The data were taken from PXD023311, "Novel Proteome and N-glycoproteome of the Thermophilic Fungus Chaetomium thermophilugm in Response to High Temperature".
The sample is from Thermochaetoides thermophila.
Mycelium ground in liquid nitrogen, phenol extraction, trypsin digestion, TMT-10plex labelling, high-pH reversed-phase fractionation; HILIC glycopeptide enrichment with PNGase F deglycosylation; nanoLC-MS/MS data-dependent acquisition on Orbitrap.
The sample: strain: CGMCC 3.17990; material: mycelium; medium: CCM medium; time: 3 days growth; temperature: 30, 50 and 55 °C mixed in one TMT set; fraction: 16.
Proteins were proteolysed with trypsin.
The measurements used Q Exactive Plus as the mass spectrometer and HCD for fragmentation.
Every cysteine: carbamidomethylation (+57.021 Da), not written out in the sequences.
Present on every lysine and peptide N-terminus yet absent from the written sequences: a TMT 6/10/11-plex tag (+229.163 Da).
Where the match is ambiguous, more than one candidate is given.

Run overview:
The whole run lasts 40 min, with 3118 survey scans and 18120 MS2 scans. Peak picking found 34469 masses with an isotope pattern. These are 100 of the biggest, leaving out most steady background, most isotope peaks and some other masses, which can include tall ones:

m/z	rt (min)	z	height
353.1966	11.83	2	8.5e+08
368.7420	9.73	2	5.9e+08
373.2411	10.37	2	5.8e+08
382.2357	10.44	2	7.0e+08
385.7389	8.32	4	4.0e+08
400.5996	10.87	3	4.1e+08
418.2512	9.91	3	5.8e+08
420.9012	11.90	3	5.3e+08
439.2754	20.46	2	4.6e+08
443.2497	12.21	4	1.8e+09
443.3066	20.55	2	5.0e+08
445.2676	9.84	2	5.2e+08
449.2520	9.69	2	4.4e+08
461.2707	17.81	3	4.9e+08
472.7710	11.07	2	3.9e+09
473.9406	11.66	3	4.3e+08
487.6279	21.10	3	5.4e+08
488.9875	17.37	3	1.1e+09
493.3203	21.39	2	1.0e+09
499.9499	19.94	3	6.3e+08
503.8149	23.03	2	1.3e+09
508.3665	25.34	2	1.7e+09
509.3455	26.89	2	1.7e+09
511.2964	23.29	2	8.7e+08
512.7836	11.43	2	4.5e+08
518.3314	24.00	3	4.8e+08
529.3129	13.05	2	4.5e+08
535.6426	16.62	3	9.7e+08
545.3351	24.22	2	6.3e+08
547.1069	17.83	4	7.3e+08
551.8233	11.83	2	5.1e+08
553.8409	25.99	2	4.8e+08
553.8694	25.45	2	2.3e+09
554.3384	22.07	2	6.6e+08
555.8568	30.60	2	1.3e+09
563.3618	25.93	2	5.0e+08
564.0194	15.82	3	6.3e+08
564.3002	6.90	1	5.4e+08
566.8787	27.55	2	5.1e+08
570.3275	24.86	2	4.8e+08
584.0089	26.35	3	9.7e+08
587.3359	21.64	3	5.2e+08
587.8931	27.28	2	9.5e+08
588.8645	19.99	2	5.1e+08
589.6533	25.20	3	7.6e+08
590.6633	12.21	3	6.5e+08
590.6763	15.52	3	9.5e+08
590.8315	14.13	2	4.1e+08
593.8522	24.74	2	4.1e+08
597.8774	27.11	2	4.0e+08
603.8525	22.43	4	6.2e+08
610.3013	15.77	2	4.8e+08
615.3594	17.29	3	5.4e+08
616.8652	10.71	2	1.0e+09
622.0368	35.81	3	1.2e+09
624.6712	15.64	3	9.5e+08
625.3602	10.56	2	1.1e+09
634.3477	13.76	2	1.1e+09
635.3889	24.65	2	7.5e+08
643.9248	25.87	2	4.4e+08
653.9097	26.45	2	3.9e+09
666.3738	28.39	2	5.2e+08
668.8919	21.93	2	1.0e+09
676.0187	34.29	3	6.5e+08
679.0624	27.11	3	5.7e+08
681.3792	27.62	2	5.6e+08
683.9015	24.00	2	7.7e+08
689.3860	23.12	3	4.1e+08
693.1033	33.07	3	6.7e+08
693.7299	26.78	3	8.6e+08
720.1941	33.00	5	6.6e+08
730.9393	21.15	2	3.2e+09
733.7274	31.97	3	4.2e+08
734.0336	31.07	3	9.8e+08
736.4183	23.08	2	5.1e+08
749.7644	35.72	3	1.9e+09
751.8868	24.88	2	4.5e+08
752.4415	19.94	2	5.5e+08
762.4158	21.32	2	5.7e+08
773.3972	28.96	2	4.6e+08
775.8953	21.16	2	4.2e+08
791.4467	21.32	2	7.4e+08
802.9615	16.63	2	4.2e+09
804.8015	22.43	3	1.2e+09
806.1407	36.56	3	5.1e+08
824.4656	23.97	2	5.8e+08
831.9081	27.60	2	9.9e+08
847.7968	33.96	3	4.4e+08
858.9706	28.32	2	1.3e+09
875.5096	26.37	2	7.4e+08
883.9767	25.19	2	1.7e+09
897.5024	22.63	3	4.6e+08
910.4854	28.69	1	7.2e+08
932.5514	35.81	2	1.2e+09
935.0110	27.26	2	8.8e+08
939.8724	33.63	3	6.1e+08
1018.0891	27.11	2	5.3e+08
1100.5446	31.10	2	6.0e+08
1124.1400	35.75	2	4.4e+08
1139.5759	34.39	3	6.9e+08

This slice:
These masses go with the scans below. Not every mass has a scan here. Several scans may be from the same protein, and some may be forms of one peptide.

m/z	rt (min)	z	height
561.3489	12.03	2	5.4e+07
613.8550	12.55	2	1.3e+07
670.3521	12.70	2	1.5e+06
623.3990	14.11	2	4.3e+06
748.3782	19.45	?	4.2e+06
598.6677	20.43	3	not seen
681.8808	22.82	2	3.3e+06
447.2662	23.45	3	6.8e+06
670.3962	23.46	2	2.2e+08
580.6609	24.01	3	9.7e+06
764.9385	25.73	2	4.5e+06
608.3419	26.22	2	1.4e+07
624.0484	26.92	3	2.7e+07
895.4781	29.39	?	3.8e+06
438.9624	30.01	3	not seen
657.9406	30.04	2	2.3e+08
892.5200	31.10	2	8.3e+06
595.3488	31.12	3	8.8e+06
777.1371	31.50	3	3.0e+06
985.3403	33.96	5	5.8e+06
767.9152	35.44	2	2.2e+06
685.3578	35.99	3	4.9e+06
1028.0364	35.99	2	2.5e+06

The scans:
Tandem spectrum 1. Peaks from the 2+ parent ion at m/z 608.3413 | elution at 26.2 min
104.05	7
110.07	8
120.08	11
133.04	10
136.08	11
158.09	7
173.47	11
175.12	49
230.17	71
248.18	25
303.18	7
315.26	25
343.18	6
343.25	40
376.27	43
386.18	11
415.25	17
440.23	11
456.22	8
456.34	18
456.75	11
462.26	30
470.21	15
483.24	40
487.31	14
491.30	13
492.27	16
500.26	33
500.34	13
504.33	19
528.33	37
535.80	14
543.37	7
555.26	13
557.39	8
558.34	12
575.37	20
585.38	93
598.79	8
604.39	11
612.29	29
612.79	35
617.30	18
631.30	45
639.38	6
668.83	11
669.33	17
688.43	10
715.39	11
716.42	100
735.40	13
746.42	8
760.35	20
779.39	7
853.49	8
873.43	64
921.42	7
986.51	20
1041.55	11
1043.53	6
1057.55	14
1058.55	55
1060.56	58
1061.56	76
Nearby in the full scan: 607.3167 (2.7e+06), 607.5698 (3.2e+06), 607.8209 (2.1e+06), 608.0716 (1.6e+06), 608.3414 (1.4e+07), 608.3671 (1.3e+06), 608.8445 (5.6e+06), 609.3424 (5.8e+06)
Rank 1: ILEMPPMR
Estimated probability: 0.99
Other contenders: none close
Fragment assignments: 175.12 is y1; 500.26 is y4; 631.30 is y5; 760.35 is y6; 873.43 is y7; 343.25 is b1; 456.34 is b2; 585.38 is b3; 716.42 is b4; 158.09 is y1-NH3; 386.18 is y3-NH3; 483.24 is y4-NH3; 315.26 is a1; 557.39 is a3; 688.43 is a4; 104.05 is imm M; 230.17 is whole tag

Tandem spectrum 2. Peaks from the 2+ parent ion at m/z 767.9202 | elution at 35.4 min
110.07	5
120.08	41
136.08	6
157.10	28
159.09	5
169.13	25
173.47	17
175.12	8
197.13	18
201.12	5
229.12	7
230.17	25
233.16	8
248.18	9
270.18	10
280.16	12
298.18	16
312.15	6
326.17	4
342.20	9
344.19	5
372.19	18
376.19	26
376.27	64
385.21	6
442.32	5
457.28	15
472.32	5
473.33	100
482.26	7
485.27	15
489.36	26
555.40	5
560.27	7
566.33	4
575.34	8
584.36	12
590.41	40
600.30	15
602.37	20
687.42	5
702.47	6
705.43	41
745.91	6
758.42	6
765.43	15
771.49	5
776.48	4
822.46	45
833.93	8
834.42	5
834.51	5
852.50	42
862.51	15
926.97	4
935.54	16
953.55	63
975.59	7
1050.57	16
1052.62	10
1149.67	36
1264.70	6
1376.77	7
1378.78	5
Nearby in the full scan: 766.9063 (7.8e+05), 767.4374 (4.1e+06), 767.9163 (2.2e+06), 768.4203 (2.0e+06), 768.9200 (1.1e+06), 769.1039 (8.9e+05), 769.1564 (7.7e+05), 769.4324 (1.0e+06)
Rank 1: no confident match

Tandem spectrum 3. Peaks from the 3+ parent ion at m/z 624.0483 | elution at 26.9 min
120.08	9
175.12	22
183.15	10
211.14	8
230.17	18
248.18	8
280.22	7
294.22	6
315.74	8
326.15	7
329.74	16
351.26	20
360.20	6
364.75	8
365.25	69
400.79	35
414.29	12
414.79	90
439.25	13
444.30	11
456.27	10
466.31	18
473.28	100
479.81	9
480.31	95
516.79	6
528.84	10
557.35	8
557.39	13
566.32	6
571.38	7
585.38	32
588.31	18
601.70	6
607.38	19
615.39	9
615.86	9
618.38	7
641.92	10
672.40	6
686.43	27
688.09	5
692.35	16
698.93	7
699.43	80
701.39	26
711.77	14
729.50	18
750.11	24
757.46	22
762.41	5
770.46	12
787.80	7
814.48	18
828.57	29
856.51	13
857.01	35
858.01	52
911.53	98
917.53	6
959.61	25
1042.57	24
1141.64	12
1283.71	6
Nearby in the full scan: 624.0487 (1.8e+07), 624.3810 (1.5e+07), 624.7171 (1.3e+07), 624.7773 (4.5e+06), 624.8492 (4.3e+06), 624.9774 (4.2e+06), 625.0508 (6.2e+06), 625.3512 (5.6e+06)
Rank 1: KAAVMPLLDLGQR
Estimated probability: 0.99
Other contenders: none close
Fragment assignments: 175.12 is y1; 360.20 is y3; 473.28 is y4; 588.31 is y5; 701.39 is y6; 814.48 is y7; 911.53 is y8; 456.27 is y8²⁺; 1042.57 is y9; 1141.64 is y10; 1283.71 is y12; 294.22 is b1²⁺; 329.74 is b2²⁺; 729.50 is b3; 365.25 is b3²⁺; 828.57 is b4; 414.79 is b4²⁺; 959.61 is b5; 480.31 is b5²⁺; 528.84 is b6²⁺; 585.38 is b7²⁺; 641.92 is b8²⁺; 699.43 is b9²⁺; 618.38 is precursor-NH3³⁺; 183.15 is PL-CO internal; 211.14 is PL internal; 439.25 is PLLD internal; 230.17 is whole tag

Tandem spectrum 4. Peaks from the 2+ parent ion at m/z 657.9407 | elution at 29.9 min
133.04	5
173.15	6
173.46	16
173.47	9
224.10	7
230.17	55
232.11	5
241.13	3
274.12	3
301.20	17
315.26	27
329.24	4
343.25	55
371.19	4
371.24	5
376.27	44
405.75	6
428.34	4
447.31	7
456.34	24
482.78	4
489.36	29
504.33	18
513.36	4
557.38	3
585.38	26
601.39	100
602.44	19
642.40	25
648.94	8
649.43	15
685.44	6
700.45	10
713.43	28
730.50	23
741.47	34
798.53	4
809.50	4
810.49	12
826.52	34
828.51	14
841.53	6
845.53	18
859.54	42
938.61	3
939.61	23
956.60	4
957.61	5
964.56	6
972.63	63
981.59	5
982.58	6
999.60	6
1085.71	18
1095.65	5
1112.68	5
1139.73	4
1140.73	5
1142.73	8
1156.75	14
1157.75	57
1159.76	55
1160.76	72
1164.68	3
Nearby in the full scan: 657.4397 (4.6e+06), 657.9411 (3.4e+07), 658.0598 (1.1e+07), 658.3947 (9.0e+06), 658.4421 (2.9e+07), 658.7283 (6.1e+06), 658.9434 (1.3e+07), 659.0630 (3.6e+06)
Rank 1: IIEQILK
Estimated probability: 0.99
Other contenders: none close
Fragment assignments: 376.27 is y1; 489.36 is y2; 602.44 is y3; 730.50 is y4; 859.54 is y5; 972.63 is y6; 343.25 is b1; 456.34 is b2; 585.38 is b3; 713.43 is b4; 826.52 is b5; 939.61 is b6; 841.53 is y5-H2O; 809.50 is b5-NH3; 315.26 is a1; 428.34 is a2; 557.38 is a3; 685.44 is a4; 798.53 is a5; 648.94 is precursor-H2O²⁺; 649.43 is precursor-NH3²⁺; 371.19 is IEQ internal; 230.17 is whole tag

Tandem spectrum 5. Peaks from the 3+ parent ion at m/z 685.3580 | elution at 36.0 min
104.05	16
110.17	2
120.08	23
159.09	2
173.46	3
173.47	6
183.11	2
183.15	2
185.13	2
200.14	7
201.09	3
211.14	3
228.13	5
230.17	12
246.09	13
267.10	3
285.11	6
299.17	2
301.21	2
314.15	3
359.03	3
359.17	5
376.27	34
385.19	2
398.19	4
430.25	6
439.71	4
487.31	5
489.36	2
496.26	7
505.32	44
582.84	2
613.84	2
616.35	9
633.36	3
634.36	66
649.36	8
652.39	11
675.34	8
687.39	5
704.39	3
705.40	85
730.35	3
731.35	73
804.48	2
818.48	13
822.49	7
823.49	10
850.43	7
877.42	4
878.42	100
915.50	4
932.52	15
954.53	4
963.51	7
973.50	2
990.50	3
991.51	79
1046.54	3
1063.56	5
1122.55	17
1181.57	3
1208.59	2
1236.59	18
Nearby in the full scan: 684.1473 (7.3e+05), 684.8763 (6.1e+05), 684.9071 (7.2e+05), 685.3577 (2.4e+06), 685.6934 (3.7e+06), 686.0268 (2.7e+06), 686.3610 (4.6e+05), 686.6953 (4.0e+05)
Rank 1: AEWDFLMNLAEEK
Estimated probability: 0.99
Other contenders: none close
Fragment assignments: 376.27 is y1; 505.32 is y2; 634.36 is y3; 705.40 is y4; 818.48 is y5; 932.52 is y6; 1063.56 is y7; 301.21 is b1; 430.25 is b2; 731.35 is b4; 878.42 is b5; 991.51 is b6; 1122.55 is b7; 1236.59 is b8; 487.31 is y2-H2O; 616.35 is y3-H2O; 687.39 is y4-H2O; 915.50 is y6-NH3; 1046.54 is y7-NH3; 973.50 is b6-H2O; 850.43 is a5; 963.51 is a6; 1208.59 is a8; 185.13 is LA internal; 200.14 is NL-CO internal; 201.09 is AE internal; 228.13 is NL internal; 246.09 is MN internal; 299.17 is NLA internal; 359.17 is LMN internal; 104.05 is imm M; 120.08 is imm F; 159.09 is imm W; 230.17 is whole tag

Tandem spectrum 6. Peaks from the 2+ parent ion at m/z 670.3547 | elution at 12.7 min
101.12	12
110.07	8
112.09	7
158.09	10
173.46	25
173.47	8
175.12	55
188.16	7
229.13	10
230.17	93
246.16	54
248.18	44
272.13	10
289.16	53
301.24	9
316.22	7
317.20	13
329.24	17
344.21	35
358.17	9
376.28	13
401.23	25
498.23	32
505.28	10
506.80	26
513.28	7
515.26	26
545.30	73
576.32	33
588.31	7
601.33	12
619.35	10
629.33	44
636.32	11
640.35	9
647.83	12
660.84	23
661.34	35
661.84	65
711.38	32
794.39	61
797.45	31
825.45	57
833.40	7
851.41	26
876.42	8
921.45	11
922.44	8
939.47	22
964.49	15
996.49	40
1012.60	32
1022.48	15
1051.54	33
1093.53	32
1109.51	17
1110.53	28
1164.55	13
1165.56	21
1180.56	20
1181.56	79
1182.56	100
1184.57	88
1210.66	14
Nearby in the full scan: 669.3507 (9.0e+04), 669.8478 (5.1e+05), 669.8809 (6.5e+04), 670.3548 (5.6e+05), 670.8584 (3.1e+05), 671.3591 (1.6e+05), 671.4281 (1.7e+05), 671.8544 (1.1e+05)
Rank 1: NGPMPVPENR
Estimated probability: 0.99
Other contenders: none close
Fragment assignments: 175.12 is y1; 289.16 is y2; 515.26 is y4; 711.38 is y6; 939.47 is y8; 996.49 is y9; 344.21 is b1; 401.23 is b2; 629.33 is b4; 825.45 is b6; 1051.54 is b8; 158.09 is y1-NH3; 272.13 is y2-NH3; 498.23 is y4-NH3; 922.44 is y8-NH3; 316.22 is a1; 601.33 is a4; 797.45 is a6; 661.34 is precursor-H2O²⁺; 661.84 is precursor-NH3²⁺; 112.09 is imm R-NH3; 230.17 is whole tag

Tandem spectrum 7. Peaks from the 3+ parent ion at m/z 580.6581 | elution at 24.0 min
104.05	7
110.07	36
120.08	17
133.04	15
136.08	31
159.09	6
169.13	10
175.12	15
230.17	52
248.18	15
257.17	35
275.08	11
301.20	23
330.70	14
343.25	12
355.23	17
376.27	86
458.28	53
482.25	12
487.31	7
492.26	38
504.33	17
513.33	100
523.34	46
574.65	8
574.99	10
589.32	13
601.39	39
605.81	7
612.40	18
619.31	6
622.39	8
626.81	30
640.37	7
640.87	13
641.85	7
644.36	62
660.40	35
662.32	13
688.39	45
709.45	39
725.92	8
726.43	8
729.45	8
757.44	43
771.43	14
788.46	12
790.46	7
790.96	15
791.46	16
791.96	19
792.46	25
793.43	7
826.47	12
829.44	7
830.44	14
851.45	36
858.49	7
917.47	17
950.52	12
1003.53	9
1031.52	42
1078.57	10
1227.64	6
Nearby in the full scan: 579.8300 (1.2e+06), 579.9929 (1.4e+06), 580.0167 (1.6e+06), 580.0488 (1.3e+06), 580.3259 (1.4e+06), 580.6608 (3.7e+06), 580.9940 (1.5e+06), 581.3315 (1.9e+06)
Rank 1: IN[+0.9840]WICNPVHK
Estimated probability: 0.99
Other contenders: none close
Fragment assignments: 376.27 is y1; 513.33 is y2; 257.17 is y2²⁺; 612.40 is y3; 709.45 is y4; 355.23 is y4²⁺; 492.26 is y6²⁺; 641.85 is y8²⁺; 343.25 is b1; 458.28 is b2; 644.36 is b3; 757.44 is b4; 917.47 is b5; 1031.52 is b6; 1227.64 is b8; 729.45 is a4; 1003.53 is a6; 574.65 is precursor-H2O³⁺; 574.99 is precursor-NH3³⁺; 275.08 is CN internal; 110.07 is imm H; 133.04 is imm C(cam); 159.09 is imm W; 230.17 is whole tag

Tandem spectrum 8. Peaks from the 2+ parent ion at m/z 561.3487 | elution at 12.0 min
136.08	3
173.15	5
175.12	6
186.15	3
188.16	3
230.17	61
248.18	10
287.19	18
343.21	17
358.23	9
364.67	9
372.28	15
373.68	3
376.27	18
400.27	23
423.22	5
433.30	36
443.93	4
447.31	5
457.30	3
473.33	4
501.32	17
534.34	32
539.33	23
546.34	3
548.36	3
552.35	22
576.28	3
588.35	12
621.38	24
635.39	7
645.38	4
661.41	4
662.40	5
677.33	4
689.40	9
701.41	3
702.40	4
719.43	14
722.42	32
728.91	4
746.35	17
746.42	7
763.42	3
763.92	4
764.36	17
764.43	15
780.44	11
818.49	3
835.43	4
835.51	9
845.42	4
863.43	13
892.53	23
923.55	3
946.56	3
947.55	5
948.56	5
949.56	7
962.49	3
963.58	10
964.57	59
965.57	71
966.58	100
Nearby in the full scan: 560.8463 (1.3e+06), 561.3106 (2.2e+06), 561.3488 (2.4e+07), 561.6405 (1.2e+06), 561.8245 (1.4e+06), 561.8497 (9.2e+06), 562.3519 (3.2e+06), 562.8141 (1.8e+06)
Rank 1: GLTSTGK
Estimated probability: 0.99
Other contenders: none close
Fragment assignments: 376.27 is y1; 433.30 is y2; 534.34 is y3; 621.38 is y4; 722.42 is y5; 835.51 is y6; 287.19 is b1; 400.27 is b2; 501.32 is b3; 588.35 is b4; 689.40 is b5; 746.42 is b6; 372.28 is a2; 473.33 is a3; 661.41 is a5; 552.35 is precursor-H2O²⁺; 230.17 is whole tag

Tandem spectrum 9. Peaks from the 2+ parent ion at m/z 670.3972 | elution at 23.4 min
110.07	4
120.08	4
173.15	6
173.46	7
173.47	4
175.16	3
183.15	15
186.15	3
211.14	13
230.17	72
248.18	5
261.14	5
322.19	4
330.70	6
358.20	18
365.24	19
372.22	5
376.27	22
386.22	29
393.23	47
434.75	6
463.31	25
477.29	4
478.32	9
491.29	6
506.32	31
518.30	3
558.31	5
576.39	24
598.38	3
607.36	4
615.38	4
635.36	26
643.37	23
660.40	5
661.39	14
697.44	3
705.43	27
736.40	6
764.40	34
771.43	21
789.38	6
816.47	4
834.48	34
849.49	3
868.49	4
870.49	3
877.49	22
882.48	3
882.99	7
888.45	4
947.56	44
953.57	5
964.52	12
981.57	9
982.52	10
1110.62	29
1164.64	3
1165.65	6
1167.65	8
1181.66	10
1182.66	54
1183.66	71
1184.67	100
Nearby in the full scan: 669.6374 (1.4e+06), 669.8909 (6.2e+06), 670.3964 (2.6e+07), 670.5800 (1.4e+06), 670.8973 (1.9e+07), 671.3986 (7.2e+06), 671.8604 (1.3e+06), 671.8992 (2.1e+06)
Rank 1: YLEELSK
Estimated probability: 0.99
Other contenders: none close
Fragment assignments: 376.27 is y1; 463.31 is y2; 576.39 is y3; 705.43 is y4; 834.48 is y5; 947.56 is y6; 393.23 is b1; 506.32 is b2; 635.36 is b3; 764.40 is b4; 877.49 is b5; 964.52 is b6; 816.47 is y5-H2O; 365.24 is a1; 478.32 is a2; 607.36 is a3; 736.40 is a4; 849.49 is a5; 661.39 is precursor-H2O²⁺; 230.17 is whole tag

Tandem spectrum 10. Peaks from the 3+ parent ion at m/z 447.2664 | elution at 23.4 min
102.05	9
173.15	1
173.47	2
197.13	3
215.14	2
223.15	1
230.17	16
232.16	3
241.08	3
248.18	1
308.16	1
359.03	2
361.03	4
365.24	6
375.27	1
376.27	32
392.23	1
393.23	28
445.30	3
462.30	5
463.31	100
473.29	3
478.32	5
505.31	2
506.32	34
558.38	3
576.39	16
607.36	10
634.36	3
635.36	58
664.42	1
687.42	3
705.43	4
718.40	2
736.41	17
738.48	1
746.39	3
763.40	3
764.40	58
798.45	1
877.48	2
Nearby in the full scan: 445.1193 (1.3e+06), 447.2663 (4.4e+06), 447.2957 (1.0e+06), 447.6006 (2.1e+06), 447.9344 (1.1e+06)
Same neutral mass as scan 9, at another charge and at about the same time. Shared peaks include that scan's b2, b3, b4, b5, y1, y2, y3 and y4.
Rank 1: YLEELSK
Estimated probability: 0.99
Other contenders: none close
Fragment assignments: 376.27 is y1; 463.31 is y2; 232.16 is y2²⁺; 576.39 is y3; 705.43 is y4; 393.23 is b1; 506.32 is b2; 635.36 is b3; 764.40 is b4; 877.48 is b5; 445.30 is y2-H2O; 223.15 is y2-H2O²⁺; 558.38 is y3-H2O; 687.42 is y4-H2O; 746.39 is b4-H2O; 365.24 is a1; 478.32 is a2; 607.36 is a3; 736.41 is a4; 102.05 is imm E; 230.17 is whole tag

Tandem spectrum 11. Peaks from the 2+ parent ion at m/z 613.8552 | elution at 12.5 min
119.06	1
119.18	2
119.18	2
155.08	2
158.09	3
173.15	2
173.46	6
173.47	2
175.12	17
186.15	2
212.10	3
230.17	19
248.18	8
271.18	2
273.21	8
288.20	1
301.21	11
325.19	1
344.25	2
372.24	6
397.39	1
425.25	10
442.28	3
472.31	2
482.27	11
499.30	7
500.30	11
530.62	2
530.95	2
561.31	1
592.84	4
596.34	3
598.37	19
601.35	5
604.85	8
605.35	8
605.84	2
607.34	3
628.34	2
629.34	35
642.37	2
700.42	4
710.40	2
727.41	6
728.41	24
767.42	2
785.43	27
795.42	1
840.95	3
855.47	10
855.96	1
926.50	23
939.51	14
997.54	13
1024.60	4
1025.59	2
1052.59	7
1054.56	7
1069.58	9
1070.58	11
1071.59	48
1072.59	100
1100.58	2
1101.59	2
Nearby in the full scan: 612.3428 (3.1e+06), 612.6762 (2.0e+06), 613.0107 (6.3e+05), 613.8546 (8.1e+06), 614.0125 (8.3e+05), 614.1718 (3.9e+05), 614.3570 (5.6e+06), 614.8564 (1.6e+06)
Rank 1: AAQEVGPGLR
Estimated probability: 0.99
Other contenders: none close
Fragment assignments: 175.12 is y1; 288.20 is y2; 442.28 is y4; 499.30 is y5; 598.37 is y6; 727.41 is y7; 855.47 is y8; 926.50 is y9; 301.21 is b1; 372.24 is b2; 500.30 is b3; 629.34 is b4; 728.41 is b5; 785.43 is b6; 939.51 is b8; 1052.59 is b9; 158.09 is y1-NH3; 271.18 is y2-NH3; 425.25 is y4-NH3; 482.27 is y5-NH3; 710.40 is b5-H2O; 767.42 is b6-H2O; 273.21 is a1; 344.25 is a2; 472.31 is a3; 601.35 is a4; 700.42 is a5; 1024.60 is a9; 604.85 is precursor-H2O²⁺; 155.08 is GP internal; 212.10 is GPG internal; 325.19 is GPGL internal; 230.17 is whole tag; 605.35 is precursor-H2O²⁺ M+1

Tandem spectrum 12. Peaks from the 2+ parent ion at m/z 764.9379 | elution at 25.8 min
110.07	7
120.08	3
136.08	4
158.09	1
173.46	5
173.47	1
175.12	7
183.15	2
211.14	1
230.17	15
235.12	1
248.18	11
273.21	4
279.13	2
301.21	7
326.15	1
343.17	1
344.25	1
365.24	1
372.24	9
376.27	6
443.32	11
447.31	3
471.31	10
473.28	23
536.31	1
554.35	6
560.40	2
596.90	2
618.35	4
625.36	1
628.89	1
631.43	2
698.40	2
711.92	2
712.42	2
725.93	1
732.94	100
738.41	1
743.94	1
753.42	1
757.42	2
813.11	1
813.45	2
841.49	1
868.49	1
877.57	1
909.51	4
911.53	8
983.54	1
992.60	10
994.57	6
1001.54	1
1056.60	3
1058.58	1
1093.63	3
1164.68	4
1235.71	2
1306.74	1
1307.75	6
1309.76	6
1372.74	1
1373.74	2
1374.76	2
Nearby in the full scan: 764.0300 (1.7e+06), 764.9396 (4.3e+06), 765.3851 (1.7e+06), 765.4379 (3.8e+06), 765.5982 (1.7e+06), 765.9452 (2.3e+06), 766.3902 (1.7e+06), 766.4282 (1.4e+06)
Relative to scan 3, this peptide measures about 341.26 Da lighter. Recurring here: scan 3's y1, y4 and y8. Moved by the same mass: scan 3's b5 to 618.35 (b4 here).
Rank 1: AAVM[+15.9949]PLLDLGQR
Estimated probability: 0.99
Other contenders: none close
Fragment assignments: 175.12 is y1; 473.28 is y4; 911.53 is y8; 301.21 is b1; 372.24 is b2; 471.31 is b3; 618.35 is b4; 1056.60 is b8; 158.09 is y1-NH3; 343.17 is y3-NH3; 994.57 is y9-CH4SO; 1093.63 is y10-CH4SO; 1164.68 is y11-CH4SO; 554.35 is b4-CH4SO; 877.57 is b7-CH4SO; 992.60 is b8-CH4SO; 273.21 is a1; 344.25 is a2; 443.32 is a3; 732.94 is precursor-CH4SO²⁺; 230.17 is whole tag

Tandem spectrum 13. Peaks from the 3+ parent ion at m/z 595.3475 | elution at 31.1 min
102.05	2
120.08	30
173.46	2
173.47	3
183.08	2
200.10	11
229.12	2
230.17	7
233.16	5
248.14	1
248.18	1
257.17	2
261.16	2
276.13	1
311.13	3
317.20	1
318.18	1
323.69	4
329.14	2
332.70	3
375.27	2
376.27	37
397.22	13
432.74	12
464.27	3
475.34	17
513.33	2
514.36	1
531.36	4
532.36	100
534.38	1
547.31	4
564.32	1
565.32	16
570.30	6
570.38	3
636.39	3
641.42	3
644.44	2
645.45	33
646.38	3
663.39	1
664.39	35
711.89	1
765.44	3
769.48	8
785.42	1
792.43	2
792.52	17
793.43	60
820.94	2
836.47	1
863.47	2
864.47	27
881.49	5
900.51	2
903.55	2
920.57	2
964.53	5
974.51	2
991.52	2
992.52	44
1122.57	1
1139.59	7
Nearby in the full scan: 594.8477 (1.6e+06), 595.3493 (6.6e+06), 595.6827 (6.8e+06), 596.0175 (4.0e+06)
Rank 1: SFTVEAQFLGVK
Estimated probability: 0.99
Other contenders: none close
Fragment assignments: 376.27 is y1; 475.34 is y2; 532.36 is y3; 645.45 is y4; 792.52 is y5; 920.57 is y6; 317.20 is b1; 464.27 is b2; 565.32 is b3; 664.39 is b4; 793.43 is b5; 864.47 is b6; 992.52 is b7; 1139.59 is b8; 514.36 is y3-H2O; 903.55 is y6-NH3; 547.31 is b3-H2O; 646.38 is b4-H2O; 974.51 is b7-H2O; 1122.57 is b8-NH3; 636.39 is a4; 765.44 is a5; 836.47 is a6; 964.53 is a7; 200.10 is AQ internal; 229.12 is VE internal; 233.16 is FL-CO internal; 248.14 is QF-CO internal; 261.16 is FL internal; 276.13 is QF internal; 311.13 is EAQ-H2O internal; 318.18 is FLG internal; 329.14 is EAQ internal; 102.05 is imm E; 120.08 is imm F; 230.17 is whole tag

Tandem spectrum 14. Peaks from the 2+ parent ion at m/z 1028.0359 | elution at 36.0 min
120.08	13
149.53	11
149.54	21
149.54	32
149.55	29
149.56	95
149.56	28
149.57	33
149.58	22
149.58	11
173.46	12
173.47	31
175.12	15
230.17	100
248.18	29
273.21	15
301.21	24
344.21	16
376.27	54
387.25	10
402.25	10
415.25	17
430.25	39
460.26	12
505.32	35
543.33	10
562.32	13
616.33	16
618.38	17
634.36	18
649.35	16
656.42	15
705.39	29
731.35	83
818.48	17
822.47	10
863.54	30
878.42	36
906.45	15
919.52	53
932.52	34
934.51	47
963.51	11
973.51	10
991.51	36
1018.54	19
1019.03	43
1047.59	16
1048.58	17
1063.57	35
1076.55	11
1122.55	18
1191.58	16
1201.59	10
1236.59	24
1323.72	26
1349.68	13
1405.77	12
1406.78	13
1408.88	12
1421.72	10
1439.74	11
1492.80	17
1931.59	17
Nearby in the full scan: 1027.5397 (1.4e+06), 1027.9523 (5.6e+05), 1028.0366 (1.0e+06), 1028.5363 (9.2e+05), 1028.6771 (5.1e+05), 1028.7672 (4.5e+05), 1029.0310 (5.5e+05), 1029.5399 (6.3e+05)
Rank 1: AEWDFLMNLAEEK isolated at M+1
Estimated probability: 0.99
Other contenders: none close
Fragment assignments: 376.27 is y1; 505.32 is y2; 634.36 is y3; 705.39 is y4; 818.48 is y5; 932.52 is y6; 1063.57 is y7; 1323.72 is y9; 301.21 is b1; 430.25 is b2; 616.33 is b3; 731.35 is b4; 878.42 is b5; 991.51 is b6; 1122.55 is b7; 1236.59 is b8; 1349.68 is b9; 1421.72 is y10-NH3; 973.51 is b6-H2O; 273.21 is a1; 402.25 is a2; 963.51 is a6; 1019.03 is precursor-NH3²⁺; 120.08 is imm F; 230.17 is whole tag

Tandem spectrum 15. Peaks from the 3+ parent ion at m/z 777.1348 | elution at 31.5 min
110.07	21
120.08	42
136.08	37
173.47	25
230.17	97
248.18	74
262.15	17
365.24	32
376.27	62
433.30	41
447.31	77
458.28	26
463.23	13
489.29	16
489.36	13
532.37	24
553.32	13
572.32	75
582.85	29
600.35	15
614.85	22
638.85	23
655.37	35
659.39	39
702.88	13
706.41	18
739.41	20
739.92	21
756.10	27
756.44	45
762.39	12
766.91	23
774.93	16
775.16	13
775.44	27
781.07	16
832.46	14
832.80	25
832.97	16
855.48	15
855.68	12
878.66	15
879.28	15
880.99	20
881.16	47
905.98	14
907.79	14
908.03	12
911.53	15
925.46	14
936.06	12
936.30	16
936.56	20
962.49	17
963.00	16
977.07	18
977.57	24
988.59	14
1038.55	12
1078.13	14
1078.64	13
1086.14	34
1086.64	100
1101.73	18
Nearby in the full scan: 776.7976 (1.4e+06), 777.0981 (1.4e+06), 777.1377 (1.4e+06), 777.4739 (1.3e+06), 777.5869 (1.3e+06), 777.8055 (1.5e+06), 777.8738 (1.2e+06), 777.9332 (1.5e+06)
Rank 1: GELAGVTNTRPLFAALIK
Estimated probability: 0.60
Other contenders: none close
Fragment assignments: 376.27 is y1; 489.36 is y2; 1101.73 is y8; 600.35 is b4; 756.44 is b6; 614.85 is b10²⁺; 977.57 is b17²⁺; 855.48 is b15-H2O²⁺; 120.08 is imm F; 230.17 is whole tag

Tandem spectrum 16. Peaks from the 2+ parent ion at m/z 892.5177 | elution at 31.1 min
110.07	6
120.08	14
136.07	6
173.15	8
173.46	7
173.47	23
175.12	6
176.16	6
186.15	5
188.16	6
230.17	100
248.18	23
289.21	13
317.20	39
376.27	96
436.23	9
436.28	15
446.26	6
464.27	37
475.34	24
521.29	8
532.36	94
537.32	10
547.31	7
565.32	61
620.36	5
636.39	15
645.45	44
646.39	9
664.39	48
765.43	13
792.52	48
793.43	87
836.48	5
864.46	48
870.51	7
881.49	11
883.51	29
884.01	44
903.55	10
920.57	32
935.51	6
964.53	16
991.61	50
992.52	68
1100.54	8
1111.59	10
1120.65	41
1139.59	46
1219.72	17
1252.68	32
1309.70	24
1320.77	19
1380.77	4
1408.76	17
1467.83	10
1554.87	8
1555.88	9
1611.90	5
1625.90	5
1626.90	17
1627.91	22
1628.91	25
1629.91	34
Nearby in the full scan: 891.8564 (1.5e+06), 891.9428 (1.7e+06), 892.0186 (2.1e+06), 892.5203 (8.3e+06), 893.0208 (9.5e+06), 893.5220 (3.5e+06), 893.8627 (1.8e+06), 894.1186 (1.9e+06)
Same neutral mass as scan 13, at another charge and at about the same time. The peaks in common include that scan's b7, b8, y1, y2, y3, y4, y5 and y6.
Rank 1: SFTVEAQFLGVK
Estimated probability: 0.99
Other contenders: none close
Fragment assignments: 376.27 is y1; 475.34 is y2; 532.36 is y3; 645.45 is y4; 792.52 is y5; 920.57 is y6; 991.61 is y7; 1120.65 is y8; 1219.72 is y9; 1320.77 is y10; 1467.83 is y11; 317.20 is b1; 464.27 is b2; 565.32 is b3; 664.39 is b4; 793.43 is b5; 864.46 is b6; 992.52 is b7; 1139.59 is b8; 1252.68 is b9; 1309.70 is b10; 1408.76 is b11; 903.55 is y6-NH3; 446.26 is b2-H2O; 547.31 is b3-H2O; 289.21 is a1; 436.28 is a2; 537.32 is a3; 636.39 is a4; 765.43 is a5; 964.53 is a7; 1111.59 is a8; 1380.77 is a11; 883.51 is precursor-H2O²⁺; 884.01 is precursor-NH3²⁺; 120.08 is imm F; 230.17 is whole tag

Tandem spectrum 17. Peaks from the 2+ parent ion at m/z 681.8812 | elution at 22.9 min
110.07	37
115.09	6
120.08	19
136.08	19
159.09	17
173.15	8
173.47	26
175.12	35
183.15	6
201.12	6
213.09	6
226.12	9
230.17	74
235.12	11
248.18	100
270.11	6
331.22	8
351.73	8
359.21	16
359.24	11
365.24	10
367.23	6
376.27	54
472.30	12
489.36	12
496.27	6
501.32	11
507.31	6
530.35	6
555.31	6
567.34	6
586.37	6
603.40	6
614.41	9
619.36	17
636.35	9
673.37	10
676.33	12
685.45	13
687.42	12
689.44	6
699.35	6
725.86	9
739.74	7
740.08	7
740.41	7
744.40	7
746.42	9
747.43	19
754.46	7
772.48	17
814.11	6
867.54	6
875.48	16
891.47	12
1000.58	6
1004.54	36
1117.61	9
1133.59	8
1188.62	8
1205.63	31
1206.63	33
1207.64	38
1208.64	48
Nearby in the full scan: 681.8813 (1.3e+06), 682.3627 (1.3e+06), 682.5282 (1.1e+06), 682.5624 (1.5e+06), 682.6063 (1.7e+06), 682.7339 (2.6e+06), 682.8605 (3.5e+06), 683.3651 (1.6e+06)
Rank 1: ELFQQELAR
Estimated probability: 0.99
Other contenders: none close
Fragment assignments: 175.12 is y1; 359.24 is y3; 744.40 is y6; 891.47 is y7; 359.21 is b1; 472.30 is b2; 619.36 is b3; 747.43 is b4; 875.48 is b5; 1117.61 is b7; 331.22 is a1; 673.37 is precursor-NH3²⁺; 120.08 is imm F; 230.17 is whole tag

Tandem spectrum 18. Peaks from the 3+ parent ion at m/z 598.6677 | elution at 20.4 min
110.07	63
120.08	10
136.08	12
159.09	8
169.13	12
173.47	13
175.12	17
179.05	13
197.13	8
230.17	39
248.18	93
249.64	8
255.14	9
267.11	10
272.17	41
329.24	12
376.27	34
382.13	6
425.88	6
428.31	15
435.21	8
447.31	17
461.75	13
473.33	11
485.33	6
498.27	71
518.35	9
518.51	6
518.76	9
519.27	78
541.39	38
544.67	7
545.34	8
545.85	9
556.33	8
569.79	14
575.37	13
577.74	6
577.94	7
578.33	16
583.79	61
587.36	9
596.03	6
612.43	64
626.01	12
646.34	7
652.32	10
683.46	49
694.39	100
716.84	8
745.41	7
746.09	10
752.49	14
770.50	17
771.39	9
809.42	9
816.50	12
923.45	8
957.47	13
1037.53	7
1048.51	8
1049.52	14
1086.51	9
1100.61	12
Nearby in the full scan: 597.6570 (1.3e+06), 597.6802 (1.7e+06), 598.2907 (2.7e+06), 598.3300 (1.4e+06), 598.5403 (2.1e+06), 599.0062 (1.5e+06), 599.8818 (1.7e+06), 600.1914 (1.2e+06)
Rank 1: VVLAASTNDPVPEPR
Estimated probability: 0.99
Other contenders: none close
Fragment assignments: 175.12 is y1; 272.17 is y2; 498.27 is y4; 249.64 is y4²⁺; 694.39 is y6; 809.42 is y7; 923.45 is y8; 329.24 is b1; 428.31 is b2; 541.39 is b3; 612.43 is b4; 683.46 is b5; 770.50 is b6; 1100.61 is b9; 255.14 is y2-NH3; 752.49 is b6-H2O; 230.17 is whole tag

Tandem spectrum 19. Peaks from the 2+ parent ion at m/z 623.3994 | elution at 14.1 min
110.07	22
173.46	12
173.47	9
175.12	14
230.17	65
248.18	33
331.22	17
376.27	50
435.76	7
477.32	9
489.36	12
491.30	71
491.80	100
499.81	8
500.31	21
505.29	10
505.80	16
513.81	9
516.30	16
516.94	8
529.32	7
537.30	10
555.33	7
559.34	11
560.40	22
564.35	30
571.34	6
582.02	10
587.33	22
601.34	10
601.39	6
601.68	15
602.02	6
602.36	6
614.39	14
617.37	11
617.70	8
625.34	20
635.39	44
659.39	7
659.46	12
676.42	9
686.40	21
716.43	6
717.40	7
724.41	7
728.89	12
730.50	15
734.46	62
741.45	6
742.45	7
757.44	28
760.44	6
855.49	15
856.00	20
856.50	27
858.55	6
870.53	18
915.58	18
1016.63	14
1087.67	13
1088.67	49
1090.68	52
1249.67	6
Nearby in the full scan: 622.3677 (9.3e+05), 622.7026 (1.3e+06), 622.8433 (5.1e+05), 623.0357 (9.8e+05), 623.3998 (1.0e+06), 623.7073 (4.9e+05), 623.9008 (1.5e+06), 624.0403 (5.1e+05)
Rank 1: TGQAVAIK
Estimated probability: 0.99
Other contenders: none close
Fragment assignments: 376.27 is y1; 489.36 is y2; 560.40 is y3; 659.46 is y4; 730.50 is y5; 915.58 is y7; 331.22 is b1; 516.30 is b3; 587.33 is b4; 686.40 is b5; 757.44 is b6; 870.53 is b7; 559.34 is a4; 614.39 is precursor-H2O²⁺; 230.17 is whole tag

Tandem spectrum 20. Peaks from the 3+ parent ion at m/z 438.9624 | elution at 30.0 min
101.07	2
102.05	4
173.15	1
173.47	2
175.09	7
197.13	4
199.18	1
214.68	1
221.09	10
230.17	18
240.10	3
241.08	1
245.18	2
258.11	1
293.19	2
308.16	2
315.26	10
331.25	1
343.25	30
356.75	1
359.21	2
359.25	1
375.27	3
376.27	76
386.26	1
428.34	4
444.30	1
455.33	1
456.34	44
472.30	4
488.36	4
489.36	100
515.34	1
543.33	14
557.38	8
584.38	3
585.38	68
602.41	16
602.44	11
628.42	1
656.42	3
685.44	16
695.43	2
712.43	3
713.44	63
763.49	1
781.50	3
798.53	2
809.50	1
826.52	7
The same neutral mass as scan 4, in a different charge state and at about the same time. The peaks in common include that scan's b1, b2, b3, b4, b5, y1, y2 and y3.
Rank 1: IIEQILK
Estimated probability: 0.99
Other contenders: none close
Fragment assignments: 376.27 is y1; 489.36 is y2; 245.18 is y2²⁺; 602.44 is y3; 343.25 is b1; 456.34 is b2; 585.38 is b3; 713.44 is b4; 826.52 is b5; 359.25 is y1-NH3; 695.43 is b4-H2O; 809.50 is b5-NH3; 315.26 is a1; 428.34 is a2; 557.38 is a3; 685.44 is a4; 798.53 is a5; 240.10 is EQ-H2O internal; 258.11 is EQ internal; 101.07 is imm Q; 102.05 is imm E; 230.17 is whole tag

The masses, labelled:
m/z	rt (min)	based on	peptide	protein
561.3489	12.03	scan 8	GLTSTGK	Ribosomal protein L15 (G0RZ88)
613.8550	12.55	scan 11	AAQEVGPGLR	Actin cytoskeleton-regulatory complex protein SLA1 (G0RZJ6)
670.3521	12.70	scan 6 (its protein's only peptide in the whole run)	NGPMPVPENR	Uncharacterized protein (G0RYX0) (rests on one peptide)
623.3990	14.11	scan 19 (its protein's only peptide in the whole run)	TGQAVAIK	non-specific serine/threonine protein kinase (G0SC39) (rests on one peptide)
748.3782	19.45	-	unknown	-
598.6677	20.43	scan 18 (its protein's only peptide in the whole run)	VVLAASTNDPVPEPR	Transcription factor domain-containing protein (G0S479) (rests on one peptide)
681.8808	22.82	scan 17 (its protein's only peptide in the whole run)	ELFQQELAR	Putative NAD binding protein (G0SHM1) (rests on one peptide)
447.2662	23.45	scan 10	YLEELSK	Ribosomal protein L15 (G0RZ88)
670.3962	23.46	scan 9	YLEELSK	Ribosomal protein L15 (G0RZ88)
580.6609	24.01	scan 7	IN[+0.9840]WICNPVHK	Ribosomal protein L15 (G0RZ88)
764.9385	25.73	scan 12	AAVM[+15.9949]PLLDLGQR	Uncharacterized protein (G0SDM6)
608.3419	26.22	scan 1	ILEMPPMR	Uncharacterized protein (G0SDM6)
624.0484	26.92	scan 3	KAAVMPLLDLGQR	Uncharacterized protein (G0SDM6)
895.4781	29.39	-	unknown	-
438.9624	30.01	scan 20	IIEQILK	Uncharacterized protein (G0SDM6)
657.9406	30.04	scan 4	IIEQILK	Uncharacterized protein (G0SDM6)
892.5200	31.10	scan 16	SFTVEAQFLGVK	Actin cytoskeleton-regulatory complex protein SLA1 (G0RZJ6)
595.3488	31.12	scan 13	SFTVEAQFLGVK	Actin cytoskeleton-regulatory complex protein SLA1 (G0RZJ6)
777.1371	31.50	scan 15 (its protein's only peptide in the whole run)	GELAGVTNTRPLFAALIK (uncertain)	D-3-phosphoglycerate dehydrogenase (G0SAR4), if the peptide is right (rests on one peptide)
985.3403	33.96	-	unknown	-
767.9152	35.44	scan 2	unknown	-
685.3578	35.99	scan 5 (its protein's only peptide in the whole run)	AEWDFLMNLAEEK	Thymocyte nuclear protein 1 (G0S386) (rests on one peptide)
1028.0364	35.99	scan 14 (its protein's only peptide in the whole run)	AEWDFLMNLAEEK isolated at M+1	Thymocyte nuclear protein 1 (G0S386) (rests on one peptide)

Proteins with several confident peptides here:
- Scans 1, 3, 4, 12 and 20: 4 peptides of Uncharacterized protein (CTHT_0052320, G0SDM6, Chaetomium thermophilum). These scans cover residues 125-131, 139-151 and 167-174 of its 318 residues.
- Scans 7, 8, 9 and 10: 3 peptides of Ribosomal protein L15 (CTHT_0002100, G0RZ88, Chaetomium thermophilum). These scans cover residues 6-12, 148-157 and 163-169 of its 203 residues.
- Scans 11, 13 and 16: 2 peptides of Actin cytoskeleton-regulatory complex protein SLA1 (CTHT_0003190, G0RZJ6, Chaetomium thermophilum). These scans cover residues 535-544 and 600-611 of its 1265 residues.